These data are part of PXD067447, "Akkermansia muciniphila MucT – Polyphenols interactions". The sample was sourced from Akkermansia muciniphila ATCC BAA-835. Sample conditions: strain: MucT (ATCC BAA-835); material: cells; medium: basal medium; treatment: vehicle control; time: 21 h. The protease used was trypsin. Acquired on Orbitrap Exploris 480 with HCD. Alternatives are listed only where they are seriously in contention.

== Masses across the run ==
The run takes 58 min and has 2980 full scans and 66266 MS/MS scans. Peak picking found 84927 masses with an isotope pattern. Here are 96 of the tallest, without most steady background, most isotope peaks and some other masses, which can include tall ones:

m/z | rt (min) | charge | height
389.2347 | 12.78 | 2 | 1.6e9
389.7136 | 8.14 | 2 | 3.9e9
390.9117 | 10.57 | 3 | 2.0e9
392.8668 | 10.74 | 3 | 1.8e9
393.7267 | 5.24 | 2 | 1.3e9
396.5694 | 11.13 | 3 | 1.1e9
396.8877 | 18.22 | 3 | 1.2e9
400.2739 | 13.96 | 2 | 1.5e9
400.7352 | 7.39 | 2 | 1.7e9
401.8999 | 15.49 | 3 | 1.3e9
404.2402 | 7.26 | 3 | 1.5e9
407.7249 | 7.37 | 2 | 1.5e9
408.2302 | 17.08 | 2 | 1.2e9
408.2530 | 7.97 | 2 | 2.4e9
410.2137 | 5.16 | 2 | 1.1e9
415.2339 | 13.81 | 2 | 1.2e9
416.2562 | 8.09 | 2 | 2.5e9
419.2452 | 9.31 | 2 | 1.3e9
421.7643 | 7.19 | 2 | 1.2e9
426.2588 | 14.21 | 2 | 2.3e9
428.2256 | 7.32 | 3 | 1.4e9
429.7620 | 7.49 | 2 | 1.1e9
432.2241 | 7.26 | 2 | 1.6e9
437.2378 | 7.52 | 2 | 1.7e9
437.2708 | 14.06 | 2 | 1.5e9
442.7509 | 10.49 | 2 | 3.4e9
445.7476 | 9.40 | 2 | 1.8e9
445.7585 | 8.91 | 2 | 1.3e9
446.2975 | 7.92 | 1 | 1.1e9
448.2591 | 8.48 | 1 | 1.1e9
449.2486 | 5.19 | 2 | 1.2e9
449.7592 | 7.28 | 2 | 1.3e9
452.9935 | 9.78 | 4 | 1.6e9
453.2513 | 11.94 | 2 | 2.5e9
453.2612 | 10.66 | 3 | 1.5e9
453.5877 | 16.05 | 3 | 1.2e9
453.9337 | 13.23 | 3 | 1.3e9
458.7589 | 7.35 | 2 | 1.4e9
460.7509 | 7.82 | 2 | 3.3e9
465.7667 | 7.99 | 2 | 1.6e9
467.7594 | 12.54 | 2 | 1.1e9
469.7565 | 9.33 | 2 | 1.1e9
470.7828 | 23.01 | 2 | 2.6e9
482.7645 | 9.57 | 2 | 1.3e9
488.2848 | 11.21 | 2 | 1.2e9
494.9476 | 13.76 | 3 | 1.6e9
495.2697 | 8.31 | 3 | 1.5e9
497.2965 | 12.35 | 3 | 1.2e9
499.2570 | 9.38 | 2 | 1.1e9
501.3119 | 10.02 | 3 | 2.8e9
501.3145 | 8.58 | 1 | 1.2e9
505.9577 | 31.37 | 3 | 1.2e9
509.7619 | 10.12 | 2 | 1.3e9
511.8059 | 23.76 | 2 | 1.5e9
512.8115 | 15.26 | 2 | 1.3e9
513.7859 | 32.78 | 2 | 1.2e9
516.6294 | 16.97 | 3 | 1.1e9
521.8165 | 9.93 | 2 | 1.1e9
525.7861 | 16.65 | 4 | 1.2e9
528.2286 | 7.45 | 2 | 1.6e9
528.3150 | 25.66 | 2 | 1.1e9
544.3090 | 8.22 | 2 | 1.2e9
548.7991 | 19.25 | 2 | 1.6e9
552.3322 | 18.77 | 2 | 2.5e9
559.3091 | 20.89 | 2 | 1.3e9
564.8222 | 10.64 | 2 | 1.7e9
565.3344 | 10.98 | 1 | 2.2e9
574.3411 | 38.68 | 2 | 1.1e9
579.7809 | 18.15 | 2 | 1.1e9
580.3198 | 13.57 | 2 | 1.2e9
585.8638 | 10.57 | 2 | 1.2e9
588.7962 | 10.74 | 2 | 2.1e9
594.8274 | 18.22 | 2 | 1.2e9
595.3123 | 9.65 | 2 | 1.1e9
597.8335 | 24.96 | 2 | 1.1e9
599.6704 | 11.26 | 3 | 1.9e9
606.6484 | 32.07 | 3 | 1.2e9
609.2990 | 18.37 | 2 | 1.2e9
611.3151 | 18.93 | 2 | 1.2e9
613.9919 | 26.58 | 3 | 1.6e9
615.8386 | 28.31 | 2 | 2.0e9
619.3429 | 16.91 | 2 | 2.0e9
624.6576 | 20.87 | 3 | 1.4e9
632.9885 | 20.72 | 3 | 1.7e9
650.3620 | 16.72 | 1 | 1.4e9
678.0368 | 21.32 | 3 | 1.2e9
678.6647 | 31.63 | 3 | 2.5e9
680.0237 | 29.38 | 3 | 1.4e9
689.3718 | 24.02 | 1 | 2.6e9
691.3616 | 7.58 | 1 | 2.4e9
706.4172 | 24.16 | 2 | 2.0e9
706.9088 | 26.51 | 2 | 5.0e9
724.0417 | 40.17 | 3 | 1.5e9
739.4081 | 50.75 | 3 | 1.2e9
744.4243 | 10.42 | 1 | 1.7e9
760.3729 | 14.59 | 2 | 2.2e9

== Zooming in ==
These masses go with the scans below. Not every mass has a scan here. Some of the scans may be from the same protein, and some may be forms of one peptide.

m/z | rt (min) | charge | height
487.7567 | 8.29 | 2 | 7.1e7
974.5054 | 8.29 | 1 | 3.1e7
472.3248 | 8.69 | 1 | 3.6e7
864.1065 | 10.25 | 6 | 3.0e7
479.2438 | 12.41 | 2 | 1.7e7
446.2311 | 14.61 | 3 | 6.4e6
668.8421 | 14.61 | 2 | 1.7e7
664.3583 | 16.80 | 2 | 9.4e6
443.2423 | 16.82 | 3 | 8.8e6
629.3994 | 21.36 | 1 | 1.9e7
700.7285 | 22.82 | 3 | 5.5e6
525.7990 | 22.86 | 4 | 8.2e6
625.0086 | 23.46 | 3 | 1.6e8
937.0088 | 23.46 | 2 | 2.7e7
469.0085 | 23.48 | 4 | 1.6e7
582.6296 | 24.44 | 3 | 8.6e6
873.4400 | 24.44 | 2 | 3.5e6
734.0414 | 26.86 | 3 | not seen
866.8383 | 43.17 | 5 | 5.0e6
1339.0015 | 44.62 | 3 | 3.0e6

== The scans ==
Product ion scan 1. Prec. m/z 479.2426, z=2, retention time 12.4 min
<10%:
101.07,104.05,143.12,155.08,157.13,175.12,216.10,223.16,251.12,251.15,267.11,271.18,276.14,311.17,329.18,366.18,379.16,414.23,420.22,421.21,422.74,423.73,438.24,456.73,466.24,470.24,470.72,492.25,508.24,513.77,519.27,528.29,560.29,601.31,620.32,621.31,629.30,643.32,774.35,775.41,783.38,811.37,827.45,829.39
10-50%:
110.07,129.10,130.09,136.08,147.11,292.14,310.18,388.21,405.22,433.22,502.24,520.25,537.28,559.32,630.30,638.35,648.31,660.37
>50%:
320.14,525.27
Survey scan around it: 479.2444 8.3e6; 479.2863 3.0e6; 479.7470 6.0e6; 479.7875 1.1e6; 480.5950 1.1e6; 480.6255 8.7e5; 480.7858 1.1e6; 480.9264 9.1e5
Interpretation: [Gln->pyro-Glu]-QAHISQYK
Estimated confidence: very strong, 99%
Peak labels:
| m/z | ion |
|---|---|
| 101.07 | imm Q |
| 110.07 | imm H |
| 129.10 | y1-H2O |
| 130.09 | y1-NH3 |
| 136.08 | imm Y |
| 147.11 | y1 |
| 155.08 | a2 |
| 216.10 | int. SQ |
| 223.16 | int. HI-CO |
| 251.15 | int. HI |
| 292.14 | a3 |
| 310.18 | y2 |
| 311.17 | int. ISQ-H2O |
| 320.14 | b3 |
| 329.18 | int. ISQ |
| 388.21 | y6 2+ |
| 405.22 | a4 |
| 420.22 | y3-H2O |
| 421.21 | y3-NH3 |
| 423.73 | y7 2+ |
| 433.22 | b4 |
| 438.24 | y3 |
| 466.24 | int. HISQ |
| 470.24 | p-H2O 2+ |
| 492.25 | a5 |
| 502.24 | b5-H2O |
| 508.24 | y4-NH3 |
| 520.25 | b5 |
| 525.27 | y4 |
| 630.30 | b6-H2O |
| 638.35 | y5 |
| 648.31 | b6 |
| 775.41 | y6 |
| 783.38 | a7 |
| 811.37 | b7 |

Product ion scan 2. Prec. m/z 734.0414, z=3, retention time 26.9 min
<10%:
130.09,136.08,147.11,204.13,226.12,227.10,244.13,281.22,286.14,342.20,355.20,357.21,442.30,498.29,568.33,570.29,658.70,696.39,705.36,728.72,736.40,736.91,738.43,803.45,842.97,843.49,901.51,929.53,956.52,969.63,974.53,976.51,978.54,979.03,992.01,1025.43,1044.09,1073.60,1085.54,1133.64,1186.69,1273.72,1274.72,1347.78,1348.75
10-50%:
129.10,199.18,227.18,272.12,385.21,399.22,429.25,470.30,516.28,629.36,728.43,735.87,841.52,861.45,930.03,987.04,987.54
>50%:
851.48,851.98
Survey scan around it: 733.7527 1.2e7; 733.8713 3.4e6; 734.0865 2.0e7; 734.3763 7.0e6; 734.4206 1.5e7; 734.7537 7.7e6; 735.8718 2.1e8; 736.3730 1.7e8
Interpretation: SMFDRVKVNFGKTEEDVAK
Estimated confidence: weak, 60%
Peak labels:
| m/z | ion |
|---|---|
| 129.10 | y1-H2O |
| 130.09 | y1-NH3 |
| 147.11 | y1 |
| 705.36 | b12 2+ |
| 851.48 | y15-H2O 2+ |
| 851.98 | y15-H2O 2+ 13C |
| 976.51 | y9 |
| 992.01 | b17 2+ |
Another precursor seems to contribute: LLDGVPEKSGAYKLVISPQGK (3+, m/z 733.75): y2 204.13, b2 227.18, b3 342.20, b4 399.22, y4 429.25, b5 498.29, y5 516.28, y6 629.36, y7 728.43, y8 841.52

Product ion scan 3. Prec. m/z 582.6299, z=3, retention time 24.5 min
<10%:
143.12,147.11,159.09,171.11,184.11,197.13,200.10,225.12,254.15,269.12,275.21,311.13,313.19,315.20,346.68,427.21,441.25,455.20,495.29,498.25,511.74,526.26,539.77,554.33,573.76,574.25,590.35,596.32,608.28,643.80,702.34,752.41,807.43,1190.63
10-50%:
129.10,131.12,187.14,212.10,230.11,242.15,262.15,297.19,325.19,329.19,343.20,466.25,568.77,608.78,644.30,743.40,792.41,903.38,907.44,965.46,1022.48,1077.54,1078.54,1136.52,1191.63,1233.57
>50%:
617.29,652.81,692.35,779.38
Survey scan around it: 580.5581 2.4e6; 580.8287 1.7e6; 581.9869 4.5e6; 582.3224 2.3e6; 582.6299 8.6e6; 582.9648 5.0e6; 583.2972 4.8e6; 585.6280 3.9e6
Interpretation: AGTLVAPNGWSPEHGPR
Estimated confidence: very strong, 99%
Peak labels:
| m/z | ion |
|---|---|
| 143.12 | int. VA-CO |
| 159.09 | imm W |
| 171.11 | int. VA |
| 212.10 | b3-H2O |
| 230.11 | b3 |
| 269.12 | int. PNG |
| 315.20 | a4 |
| 325.19 | b4-H2O |
| 329.19 | y3 |
| 343.20 | b4 |
| 346.68 | y6 2+ |
| 455.20 | int. PNGW |
| 466.25 | y4 |
| 495.29 | b6-H2O |
| 511.74 | y9 2+ |
| 568.77 | y10 2+ |
| 608.28 | y11-H2O 2+ |
| 608.78 | y11-NH3 2+ |
| 617.29 | y11 2+ |
| 643.80 | y12-H2O 2+ |
| 644.30 | y12-NH3 2+ |
| 652.81 | y12 2+ |
| 692.35 | y6 |
| 779.38 | y7 |
| 965.46 | y8 |
| 1022.48 | y9 |
| 1136.52 | y10 |
| 1233.57 | y11 |
Another precursor seems to contribute: IQQALLGLDSDESVKK (3+, m/z 581.99): y1 147.11, b2 242.15, y2 275.21, b4 441.25, b5 554.33, y5 590.35, y7 792.41, y8 907.44, y10 1077.54, y11 1190.63

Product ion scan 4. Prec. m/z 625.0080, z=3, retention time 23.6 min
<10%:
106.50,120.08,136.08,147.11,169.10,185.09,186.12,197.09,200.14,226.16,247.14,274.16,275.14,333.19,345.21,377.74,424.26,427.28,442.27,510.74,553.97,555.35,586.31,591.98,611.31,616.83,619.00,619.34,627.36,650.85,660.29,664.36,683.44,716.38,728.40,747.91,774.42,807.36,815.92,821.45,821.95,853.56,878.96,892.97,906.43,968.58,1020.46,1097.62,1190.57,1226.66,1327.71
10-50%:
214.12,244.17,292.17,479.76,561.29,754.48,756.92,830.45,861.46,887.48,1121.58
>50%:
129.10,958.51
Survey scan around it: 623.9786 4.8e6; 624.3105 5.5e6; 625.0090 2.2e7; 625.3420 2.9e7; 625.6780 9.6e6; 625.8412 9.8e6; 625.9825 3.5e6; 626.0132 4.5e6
Interpretation: VNFGKTEEDVAKLPTPK
Estimated confidence: very strong, 99%
Peak labels:
| m/z | ion |
|---|---|
| 120.08 | imm F |
| 129.10 | y1-H2O |
| 147.11 | y1 |
| 186.12 | a2 |
| 197.09 | b2-NH3 |
| 200.14 | int. AK |
| 214.12 | b2 |
| 226.16 | y2-H2O |
| 244.17 | y2 |
| 333.19 | a3 |
| 345.21 | y3 |
| 377.74 | y7 2+ |
| 424.26 | y4-H2O |
| 427.28 | y8 2+ |
| 442.27 | y4 |
| 510.74 | b9 2+ |
| 553.97 | y15 3+ |
| 555.35 | y5 |
| 591.98 | y16 3+ |
| 619.00 | p-H2O 3+ |
| 619.34 | p-NH3 3+ |
| 664.36 | y12 2+ |
| 683.44 | y6 |
| 716.38 | b13 2+ |
| 728.40 | y13 2+ |
| 747.91 | y14-H2O 2+ |
| 754.48 | y7 |
| 756.92 | y14 2+ |
| 821.45 | y15-H2O 2+ |
| 821.95 | y15-H2O 2+ 13C |
| 830.45 | y15 2+ |
| 853.56 | y8 |
| 878.96 | y16-NH3 2+ |
| 887.48 | y16 2+ |
| 968.58 | y9 |
| 1020.46 | b9 |
| 1097.62 | y10 |
| 1190.57 | b11 |
| 1226.66 | y11 |
| 1327.71 | y12 |
Another precursor seems to contribute: KYPSFGNLAPR (2+, m/z 625.34): b2 292.17, y6 627.36, y7 774.42, y8 861.46, y9 958.51, y10 1121.58

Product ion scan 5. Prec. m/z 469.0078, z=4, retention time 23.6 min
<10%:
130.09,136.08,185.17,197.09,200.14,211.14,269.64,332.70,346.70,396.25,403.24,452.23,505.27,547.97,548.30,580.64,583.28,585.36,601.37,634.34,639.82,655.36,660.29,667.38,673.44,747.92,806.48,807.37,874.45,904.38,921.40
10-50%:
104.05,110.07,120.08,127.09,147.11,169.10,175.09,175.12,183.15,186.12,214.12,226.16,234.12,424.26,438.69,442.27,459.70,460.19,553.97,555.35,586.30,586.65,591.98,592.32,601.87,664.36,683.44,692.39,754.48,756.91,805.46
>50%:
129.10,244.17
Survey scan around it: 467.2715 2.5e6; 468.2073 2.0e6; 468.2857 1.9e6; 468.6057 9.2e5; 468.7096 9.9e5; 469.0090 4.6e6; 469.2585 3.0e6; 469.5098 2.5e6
The same neutral mass as scan 4, at another charge and at about the same time. Recurring here: that scan's y4, y5, y6, y7, y12 2+, y14 2+, y15 3+ and y16 3+.
Interpretation: VNFGKTEEDVAKLPTPK
Estimated confidence: very strong, 99%
Peak labels:
| m/z | ion |
|---|---|
| 120.08 | imm F |
| 129.10 | y1-H2O |
| 130.09 | y1-NH3 |
| 147.11 | y1 |
| 186.12 | a2 |
| 197.09 | b2-NH3 |
| 214.12 | b2 |
| 226.16 | y2-H2O |
| 244.17 | y2 |
| 424.26 | y4-H2O |
| 442.27 | y4 |
| 553.97 | y15 3+ |
| 555.35 | y5 |
| 591.98 | y16 3+ |
| 592.32 | y16 3+ 13C |
| 655.36 | y12-H2O 2+ |
| 664.36 | y12 2+ |
| 683.44 | y6 |
| 747.92 | y14-H2O 2+ |
| 754.48 | y7 |
| 756.91 | y14 2+ |

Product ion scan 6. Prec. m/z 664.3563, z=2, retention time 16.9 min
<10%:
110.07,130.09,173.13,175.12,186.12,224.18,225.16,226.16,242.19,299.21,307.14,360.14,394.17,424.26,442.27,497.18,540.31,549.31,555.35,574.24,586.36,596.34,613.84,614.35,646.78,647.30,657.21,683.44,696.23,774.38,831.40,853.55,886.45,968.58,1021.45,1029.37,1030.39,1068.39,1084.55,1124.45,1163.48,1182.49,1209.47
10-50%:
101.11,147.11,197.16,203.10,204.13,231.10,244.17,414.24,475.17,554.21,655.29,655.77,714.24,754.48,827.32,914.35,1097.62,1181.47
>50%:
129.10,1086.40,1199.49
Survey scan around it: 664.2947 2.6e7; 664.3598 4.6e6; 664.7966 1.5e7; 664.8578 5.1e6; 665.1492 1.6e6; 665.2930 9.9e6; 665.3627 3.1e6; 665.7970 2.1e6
Relative to scan 5, the neutral mass is about 545.30 Da lighter. The peaks in common include scan 5's y1, y2, y4, y5, y6 and y7.
Interpretation: TEEDVAKLPTPK
Estimated confidence: strong, 90%
Peak labels:
| m/z | ion |
|---|---|
| 101.11 | imm K |
| 129.10 | y1-H2O |
| 130.09 | y1-NH3 |
| 147.11 | y1 |
| 203.10 | a2 |
| 226.16 | y2-H2O |
| 231.10 | b2 |
| 244.17 | y2 |
| 360.14 | b3 |
| 424.26 | y4-H2O |
| 442.27 | y4 |
| 475.17 | b4 |
| 540.31 | y10-H2O 2+ |
| 549.31 | y10 2+ |
| 555.35 | y5 |
| 574.24 | b5 |
| 683.44 | y6 |
| 754.48 | y7 |
| 853.55 | y8 |
| 886.45 | b8 |
| 968.58 | y9 |
| 1084.55 | b10 |
| 1097.62 | y10 |
Another precursor seems to contribute: KLGDSLGCGCSCGK (2+, m/z 664.30): y2 204.13, b2 242.19, b3 299.21, y3 307.14, y4 394.17, b4 414.24, y5 497.18, y6 554.21, b6 614.35, y7 657.21, y8 714.24, b8 774.38, y9 827.32, b9 831.40, y10 914.35, b11 1021.45, y12 1086.40, b12 1124.45, b13 1181.47, y13 1199.49

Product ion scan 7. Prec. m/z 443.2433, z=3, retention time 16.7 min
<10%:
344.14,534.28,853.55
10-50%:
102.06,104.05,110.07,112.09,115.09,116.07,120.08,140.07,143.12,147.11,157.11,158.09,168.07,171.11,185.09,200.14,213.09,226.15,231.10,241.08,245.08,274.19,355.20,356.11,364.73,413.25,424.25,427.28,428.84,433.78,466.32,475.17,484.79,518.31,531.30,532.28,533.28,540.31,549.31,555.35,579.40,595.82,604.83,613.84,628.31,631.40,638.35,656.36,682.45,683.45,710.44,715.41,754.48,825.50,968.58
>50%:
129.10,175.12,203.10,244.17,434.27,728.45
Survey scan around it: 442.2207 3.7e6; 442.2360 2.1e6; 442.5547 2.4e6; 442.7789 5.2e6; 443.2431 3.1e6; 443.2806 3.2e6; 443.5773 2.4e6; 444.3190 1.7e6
The same neutral mass as scan 6, at another charge and at about the same time. Shared peaks include scan 6's y1, y2, y5, y6, y7, y8, y9 and y10 2+.
Interpretation: TEEDVAKLPTPK
Estimated confidence: very strong, 99%
Peak labels:
| m/z | ion |
|---|---|
| 102.06 | imm E |
| 129.10 | y1-H2O |
| 147.11 | y1 |
| 203.10 | a2 |
| 213.09 | b2-H2O |
| 226.15 | y2-H2O |
| 231.10 | b2 |
| 244.17 | y2 |
| 344.14 | int. EDV |
| 424.25 | y4-H2O |
| 427.28 | y8 2+ |
| 475.17 | b4 |
| 484.79 | y9 2+ |
| 540.31 | y10-H2O 2+ |
| 549.31 | y10 2+ |
| 555.35 | y5 |
| 604.83 | y11-H2O 2+ |
| 613.84 | y11 2+ |
| 683.45 | y6 |
| 754.48 | y7 |
| 853.55 | y8 |
| 968.58 | y9 |
Another precursor seems to contribute: RPIVLMR (2+, m/z 442.78): y1 175.12, b4 466.32, y4 518.31, b5 579.40, y5 631.40, b6 710.44, y6 728.45

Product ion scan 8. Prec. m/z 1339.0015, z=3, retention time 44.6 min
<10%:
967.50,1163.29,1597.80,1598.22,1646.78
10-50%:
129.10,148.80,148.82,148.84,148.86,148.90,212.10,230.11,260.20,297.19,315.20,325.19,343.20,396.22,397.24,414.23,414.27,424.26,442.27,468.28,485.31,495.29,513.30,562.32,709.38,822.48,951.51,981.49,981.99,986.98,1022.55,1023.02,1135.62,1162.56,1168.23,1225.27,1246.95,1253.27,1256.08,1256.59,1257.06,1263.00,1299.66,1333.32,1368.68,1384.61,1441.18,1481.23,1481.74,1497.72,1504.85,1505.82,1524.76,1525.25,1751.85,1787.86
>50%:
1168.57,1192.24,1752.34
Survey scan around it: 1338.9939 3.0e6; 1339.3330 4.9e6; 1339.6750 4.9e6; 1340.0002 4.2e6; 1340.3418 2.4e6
Interpretation: AGTLVAPNGWSPEHGPREDGVMHDQQLIAELFSNTIK
Estimated confidence: weak, 45%
Runners-up: AGTLVAPNGWSPEHGPREDGVMHDQQIIAELFSNTIK [weak, 45%]
Peak labels, assuming the first:
| m/z | ion |
|---|---|
| 129.10 | y1-H2O |
| 212.10 | b3-H2O |
| 230.11 | b3 |
| 260.20 | y2 |
| 315.20 | a4 |
| 325.19 | b4-H2O |
| 343.20 | b4 |
| 414.27 | a5 |
| 424.26 | b5-H2O |
| 442.27 | b5 |
| 485.31 | a6 |
| 495.29 | b6-H2O |
| 513.30 | b6 |
| 562.32 | y5 |
| 709.38 | y6 |
| 822.48 | y7 |
| 951.51 | y8 |
| 967.50 | b10 |
| 1022.55 | y9 |
| 1135.62 | y10 |
| 1256.08 | b24 2+ |
| 1256.59 | b24 2+ 13C |
| 1299.66 | y23 2+ |
| 1333.32 | p-NH3 3+ |
| 1481.23 | y26 2+ |
| 1481.74 | y26 2+ 13C |
| 1504.85 | y13 |
| 1524.76 | y27 2+ |
| 1751.85 | y31 2+ |

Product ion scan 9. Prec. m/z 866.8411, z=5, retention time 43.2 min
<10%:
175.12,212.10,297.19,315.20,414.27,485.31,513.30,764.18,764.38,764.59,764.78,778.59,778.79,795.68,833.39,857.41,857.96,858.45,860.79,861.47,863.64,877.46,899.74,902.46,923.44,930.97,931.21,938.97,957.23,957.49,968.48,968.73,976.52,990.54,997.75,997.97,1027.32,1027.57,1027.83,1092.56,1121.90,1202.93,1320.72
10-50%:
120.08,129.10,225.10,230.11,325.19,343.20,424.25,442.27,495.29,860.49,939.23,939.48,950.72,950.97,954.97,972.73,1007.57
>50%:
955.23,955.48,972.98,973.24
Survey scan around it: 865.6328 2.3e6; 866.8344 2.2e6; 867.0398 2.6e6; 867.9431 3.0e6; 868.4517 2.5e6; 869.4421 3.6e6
Interpretation: AGTLVAPN[Deamidated]GWSPEHGPREDGVM[Oxidation]HDQQLIAELFSNTIKAAR
Estimated confidence: very weak, 35%
Runners-up: AGTLVAPNGWSPEHGPREDGVM[Oxidation]HDQQLIAELFSNTIKAAR as its M+1 isotope [very weak, 25%]; AGTLVAPNGWSPEHGPREDGVM[Oxidation]HDQQIIAELFSNTIKAAR as its M+1 isotope [very weak, 25%]
Peak labels, assuming the first:
| m/z | ion |
|---|---|
| 120.08 | imm F |
| 175.12 | y1 |
| 212.10 | b3-H2O |
| 230.11 | b3 |
| 315.20 | a4 |
| 325.19 | b4-H2O |
| 343.20 | b4 |
| 414.27 | a5 |
| 424.25 | b5-H2O |
| 442.27 | b5 |
| 485.31 | a6 |
| 495.29 | b6-H2O |
| 513.30 | b6 |
| 764.38 | b9-H2O |
| 860.49 | y8 |
| 968.48 | b10 |
| 990.54 | y9-NH3 |
| 1007.57 | y9 |
| 1027.83 | b29 3+ |
| 1092.56 | y29 3+ |
| 1320.72 | y12 |

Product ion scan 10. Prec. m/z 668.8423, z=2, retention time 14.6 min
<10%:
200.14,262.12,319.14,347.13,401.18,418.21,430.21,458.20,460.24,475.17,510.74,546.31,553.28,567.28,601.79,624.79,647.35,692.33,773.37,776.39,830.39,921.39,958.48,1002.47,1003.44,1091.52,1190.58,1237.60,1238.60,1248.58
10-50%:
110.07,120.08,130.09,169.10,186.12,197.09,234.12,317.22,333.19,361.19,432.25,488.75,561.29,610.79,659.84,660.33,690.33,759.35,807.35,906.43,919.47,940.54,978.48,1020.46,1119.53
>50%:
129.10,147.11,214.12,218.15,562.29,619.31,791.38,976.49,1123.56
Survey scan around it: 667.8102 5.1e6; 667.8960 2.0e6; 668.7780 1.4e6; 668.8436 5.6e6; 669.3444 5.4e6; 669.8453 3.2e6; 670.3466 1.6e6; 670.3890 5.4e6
Against scan 5, the neutral mass is about 536.33 Da lighter. The peaks in common include scan 5's b2 and y1. Shifted by that mass, divided by the ion's charge: that scan's y7 to 218.15 (y2 here), y14 2+ to 488.75 (y9 2+ here).
Interpretation: VNFGKTEEDVAK
Estimated confidence: very strong, 99%
Peak labels:
| m/z | ion |
|---|---|
| 120.08 | imm F |
| 129.10 | y1-H2O |
| 130.09 | y1-NH3 |
| 147.11 | y1 |
| 186.12 | a2 |
| 197.09 | b2-NH3 |
| 200.14 | y2-H2O |
| 214.12 | b2 |
| 218.15 | y2 |
| 234.12 | int. NF-CO |
| 262.12 | int. NF |
| 317.22 | y3 |
| 319.14 | int. NFG |
| 333.19 | a3 |
| 361.19 | b3 |
| 401.18 | b4-NH3 |
| 418.21 | b4 |
| 432.25 | y4 |
| 460.24 | y8 2+ |
| 475.17 | int. TEED |
| 488.75 | y9 2+ |
| 510.74 | b9 2+ |
| 553.28 | y10-H2O 2+ |
| 561.29 | y5 |
| 562.29 | y10 2+ |
| 610.79 | y11-NH3 2+ |
| 619.31 | y11 2+ |
| 647.35 | b6 |
| 659.84 | p-H2O 2+ |
| 660.33 | p-NH3 2+ |
| 690.33 | y6 |
| 773.37 | y7-H2O |
| 776.39 | b7 |
| 791.38 | y7 |
| 919.47 | y8 |
| 958.48 | y9-H2O |
| 976.49 | y9 |
| 1003.44 | b9-NH3 |
| 1020.46 | b9 |
| 1119.53 | b10 |
| 1123.56 | y10 |
| 1237.60 | y11 |
| 1238.60 | y11 13C |

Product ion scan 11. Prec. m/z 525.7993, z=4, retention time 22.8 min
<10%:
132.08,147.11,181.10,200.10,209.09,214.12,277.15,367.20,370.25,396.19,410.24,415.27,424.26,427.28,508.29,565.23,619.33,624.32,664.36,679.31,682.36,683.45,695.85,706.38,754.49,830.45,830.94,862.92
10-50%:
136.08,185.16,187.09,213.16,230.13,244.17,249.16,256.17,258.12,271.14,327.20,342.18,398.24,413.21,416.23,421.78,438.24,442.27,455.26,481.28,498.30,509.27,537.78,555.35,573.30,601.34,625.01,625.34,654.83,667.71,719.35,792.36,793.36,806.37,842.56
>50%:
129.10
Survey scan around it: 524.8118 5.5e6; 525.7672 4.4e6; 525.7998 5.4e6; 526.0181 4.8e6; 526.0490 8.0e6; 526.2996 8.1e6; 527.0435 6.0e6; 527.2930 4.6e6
Compared with scan 4, this peptide measures about 227.17 Da heavier. The peaks in common include that scan's y2, y4, y5, y6, y7, y8 2+, y12 2+ and y15 2+. Moved by the same mass, divided by the ion's charge: scan 4's b9 2+ to 624.32 (b11 2+ here), y16 3+ to 667.71 (y18 3+ here).
Interpretation: VKVNFGKTEEDVAKLPTPK
Estimated confidence: very strong, 99%
Peak labels:
| m/z | ion |
|---|---|
| 129.10 | y1-H2O |
| 147.11 | y1 |
| 244.17 | y2 |
| 327.20 | y3-H2O |
| 424.26 | b4-NH3 |
| 427.28 | y8 2+ |
| 442.27 | y4 |
| 555.35 | y5 |
| 624.32 | b11 2+ |
| 625.01 | y17 3+ |
| 625.34 | y17 3+ 13C |
| 664.36 | y12 2+ |
| 667.71 | y18 3+ |
| 683.45 | y6 |
| 754.49 | y7 |
| 830.45 | y15 2+ |

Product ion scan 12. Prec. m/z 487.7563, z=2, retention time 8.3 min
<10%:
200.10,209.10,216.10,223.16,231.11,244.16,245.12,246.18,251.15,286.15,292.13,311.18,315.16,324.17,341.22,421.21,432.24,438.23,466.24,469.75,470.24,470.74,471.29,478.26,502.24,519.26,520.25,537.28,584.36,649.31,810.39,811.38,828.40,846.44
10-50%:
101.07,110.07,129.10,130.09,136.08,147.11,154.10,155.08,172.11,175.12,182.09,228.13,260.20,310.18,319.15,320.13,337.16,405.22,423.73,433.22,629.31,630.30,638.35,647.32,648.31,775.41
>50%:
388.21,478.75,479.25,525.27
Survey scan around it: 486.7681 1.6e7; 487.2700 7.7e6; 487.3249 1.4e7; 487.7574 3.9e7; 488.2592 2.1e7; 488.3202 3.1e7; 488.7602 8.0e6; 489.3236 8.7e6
Relative to scan 1, the neutral mass is about 17.03 Da heavier. Shared peaks include scan 1's y1, y2, y3, y4, y5, y6, y6 2+ and y7 2+. Shifted by that mass: scan 1's b3 to 337.16, b5 to 537.28, b7 to 828.40.
Interpretation: QAHISQYK
Estimated confidence: very strong, 99%
Peak labels:
| m/z | ion |
|---|---|
| 101.07 | a1 |
| 110.07 | imm H |
| 129.10 | y1-H2O |
| 130.09 | y1-NH3 |
| 136.08 | imm Y |
| 147.11 | y1 |
| 172.11 | a2 |
| 182.09 | b2-H2O |
| 200.10 | b2 |
| 209.10 | int. AH |
| 216.10 | int. SQ |
| 223.16 | int. HI-CO |
| 251.15 | int. HI |
| 310.18 | y2 |
| 319.15 | b3-H2O |
| 320.13 | b3-NH3 |
| 324.17 | b6-H2O 2+ |
| 337.16 | b3 |
| 388.21 | y6 2+ |
| 421.21 | y3-NH3 |
| 423.73 | y7 2+ |
| 432.24 | b4-H2O |
| 433.22 | b4-NH3 |
| 438.23 | y3 |
| 466.24 | int. HISQ |
| 478.75 | p-H2O 2+ |
| 479.25 | p-NH3 2+ |
| 519.26 | b5-H2O |
| 520.25 | b5-NH3 |
| 525.27 | y4 |
| 537.28 | b5 |
| 638.35 | y5 |
| 647.32 | b6-H2O |
| 648.31 | b6-NH3 |
| 775.41 | y6 |
| 810.39 | b7-H2O |
| 811.38 | b7-NH3 |
| 828.40 | b7 |
| 846.44 | y7 |

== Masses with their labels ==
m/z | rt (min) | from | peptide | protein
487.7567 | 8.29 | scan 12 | QAHISQYK | Glycosyl hydrolase (B2UR61)
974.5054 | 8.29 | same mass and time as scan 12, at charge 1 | QAHISQYK | Glycosyl hydrolase (B2UR61)
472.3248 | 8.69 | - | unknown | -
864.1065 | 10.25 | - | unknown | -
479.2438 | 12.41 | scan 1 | [Gln->pyro-Glu]-QAHISQYK | Glycosyl hydrolase (B2UR61)
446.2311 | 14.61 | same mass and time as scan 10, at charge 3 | VNFGKTEEDVAK | Glycosyl hydrolase (B2UR61)
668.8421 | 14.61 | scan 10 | VNFGKTEEDVAK | Glycosyl hydrolase (B2UR61)
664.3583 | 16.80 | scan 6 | TEEDVAKLPTPK | Glycosyl hydrolase (B2UR61)
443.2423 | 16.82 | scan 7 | TEEDVAKLPTPK | Glycosyl hydrolase (B2UR61)
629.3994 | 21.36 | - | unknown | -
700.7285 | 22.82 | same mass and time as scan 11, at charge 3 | VKVNFGKTEEDVAKLPTPK | Glycosyl hydrolase (B2UR61)
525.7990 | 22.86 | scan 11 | VKVNFGKTEEDVAKLPTPK | Glycosyl hydrolase (B2UR61)
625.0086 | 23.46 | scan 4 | VNFGKTEEDVAKLPTPK | Glycosyl hydrolase (B2UR61)
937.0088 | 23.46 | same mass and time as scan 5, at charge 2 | VNFGKTEEDVAKLPTPK | Glycosyl hydrolase (B2UR61)
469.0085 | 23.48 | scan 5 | VNFGKTEEDVAKLPTPK | Glycosyl hydrolase (B2UR61)
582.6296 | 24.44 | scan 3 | AGTLVAPNGWSPEHGPR | Glycosyl hydrolase (B2UR61)
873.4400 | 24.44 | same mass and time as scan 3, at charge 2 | AGTLVAPNGWSPEHGPR | Glycosyl hydrolase (B2UR61)
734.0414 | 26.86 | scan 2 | SMFDRVKVNFGKTEEDVAK (uncertain) | Glycosyl hydrolase (B2UR61), if the peptide is right
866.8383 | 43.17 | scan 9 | AGTLVAPN[Deamidated]GWSPEHGPREDGVM[Oxidation]HDQQLIAELFSNTIKAAR (only a guess) | Glycosyl hydrolase (B2UR61), if the peptide is right
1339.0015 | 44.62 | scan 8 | AGTLVAPNGWSPEHGPREDGVMHDQQLIAELFSNTIK (I or L uncertain) | Glycosyl hydrolase (B2UR61)

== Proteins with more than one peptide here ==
- Scans 1, 3, 4, 5, 6, 7, 8, 10, 11 and 12: 7 peptides of Glycosyl hydrolase (Amuc_1120, B2UR61). These scans cover residues 296-303, 309-327 and 529-565 of its 796 residues. Scans 2 and 9 may belong here too.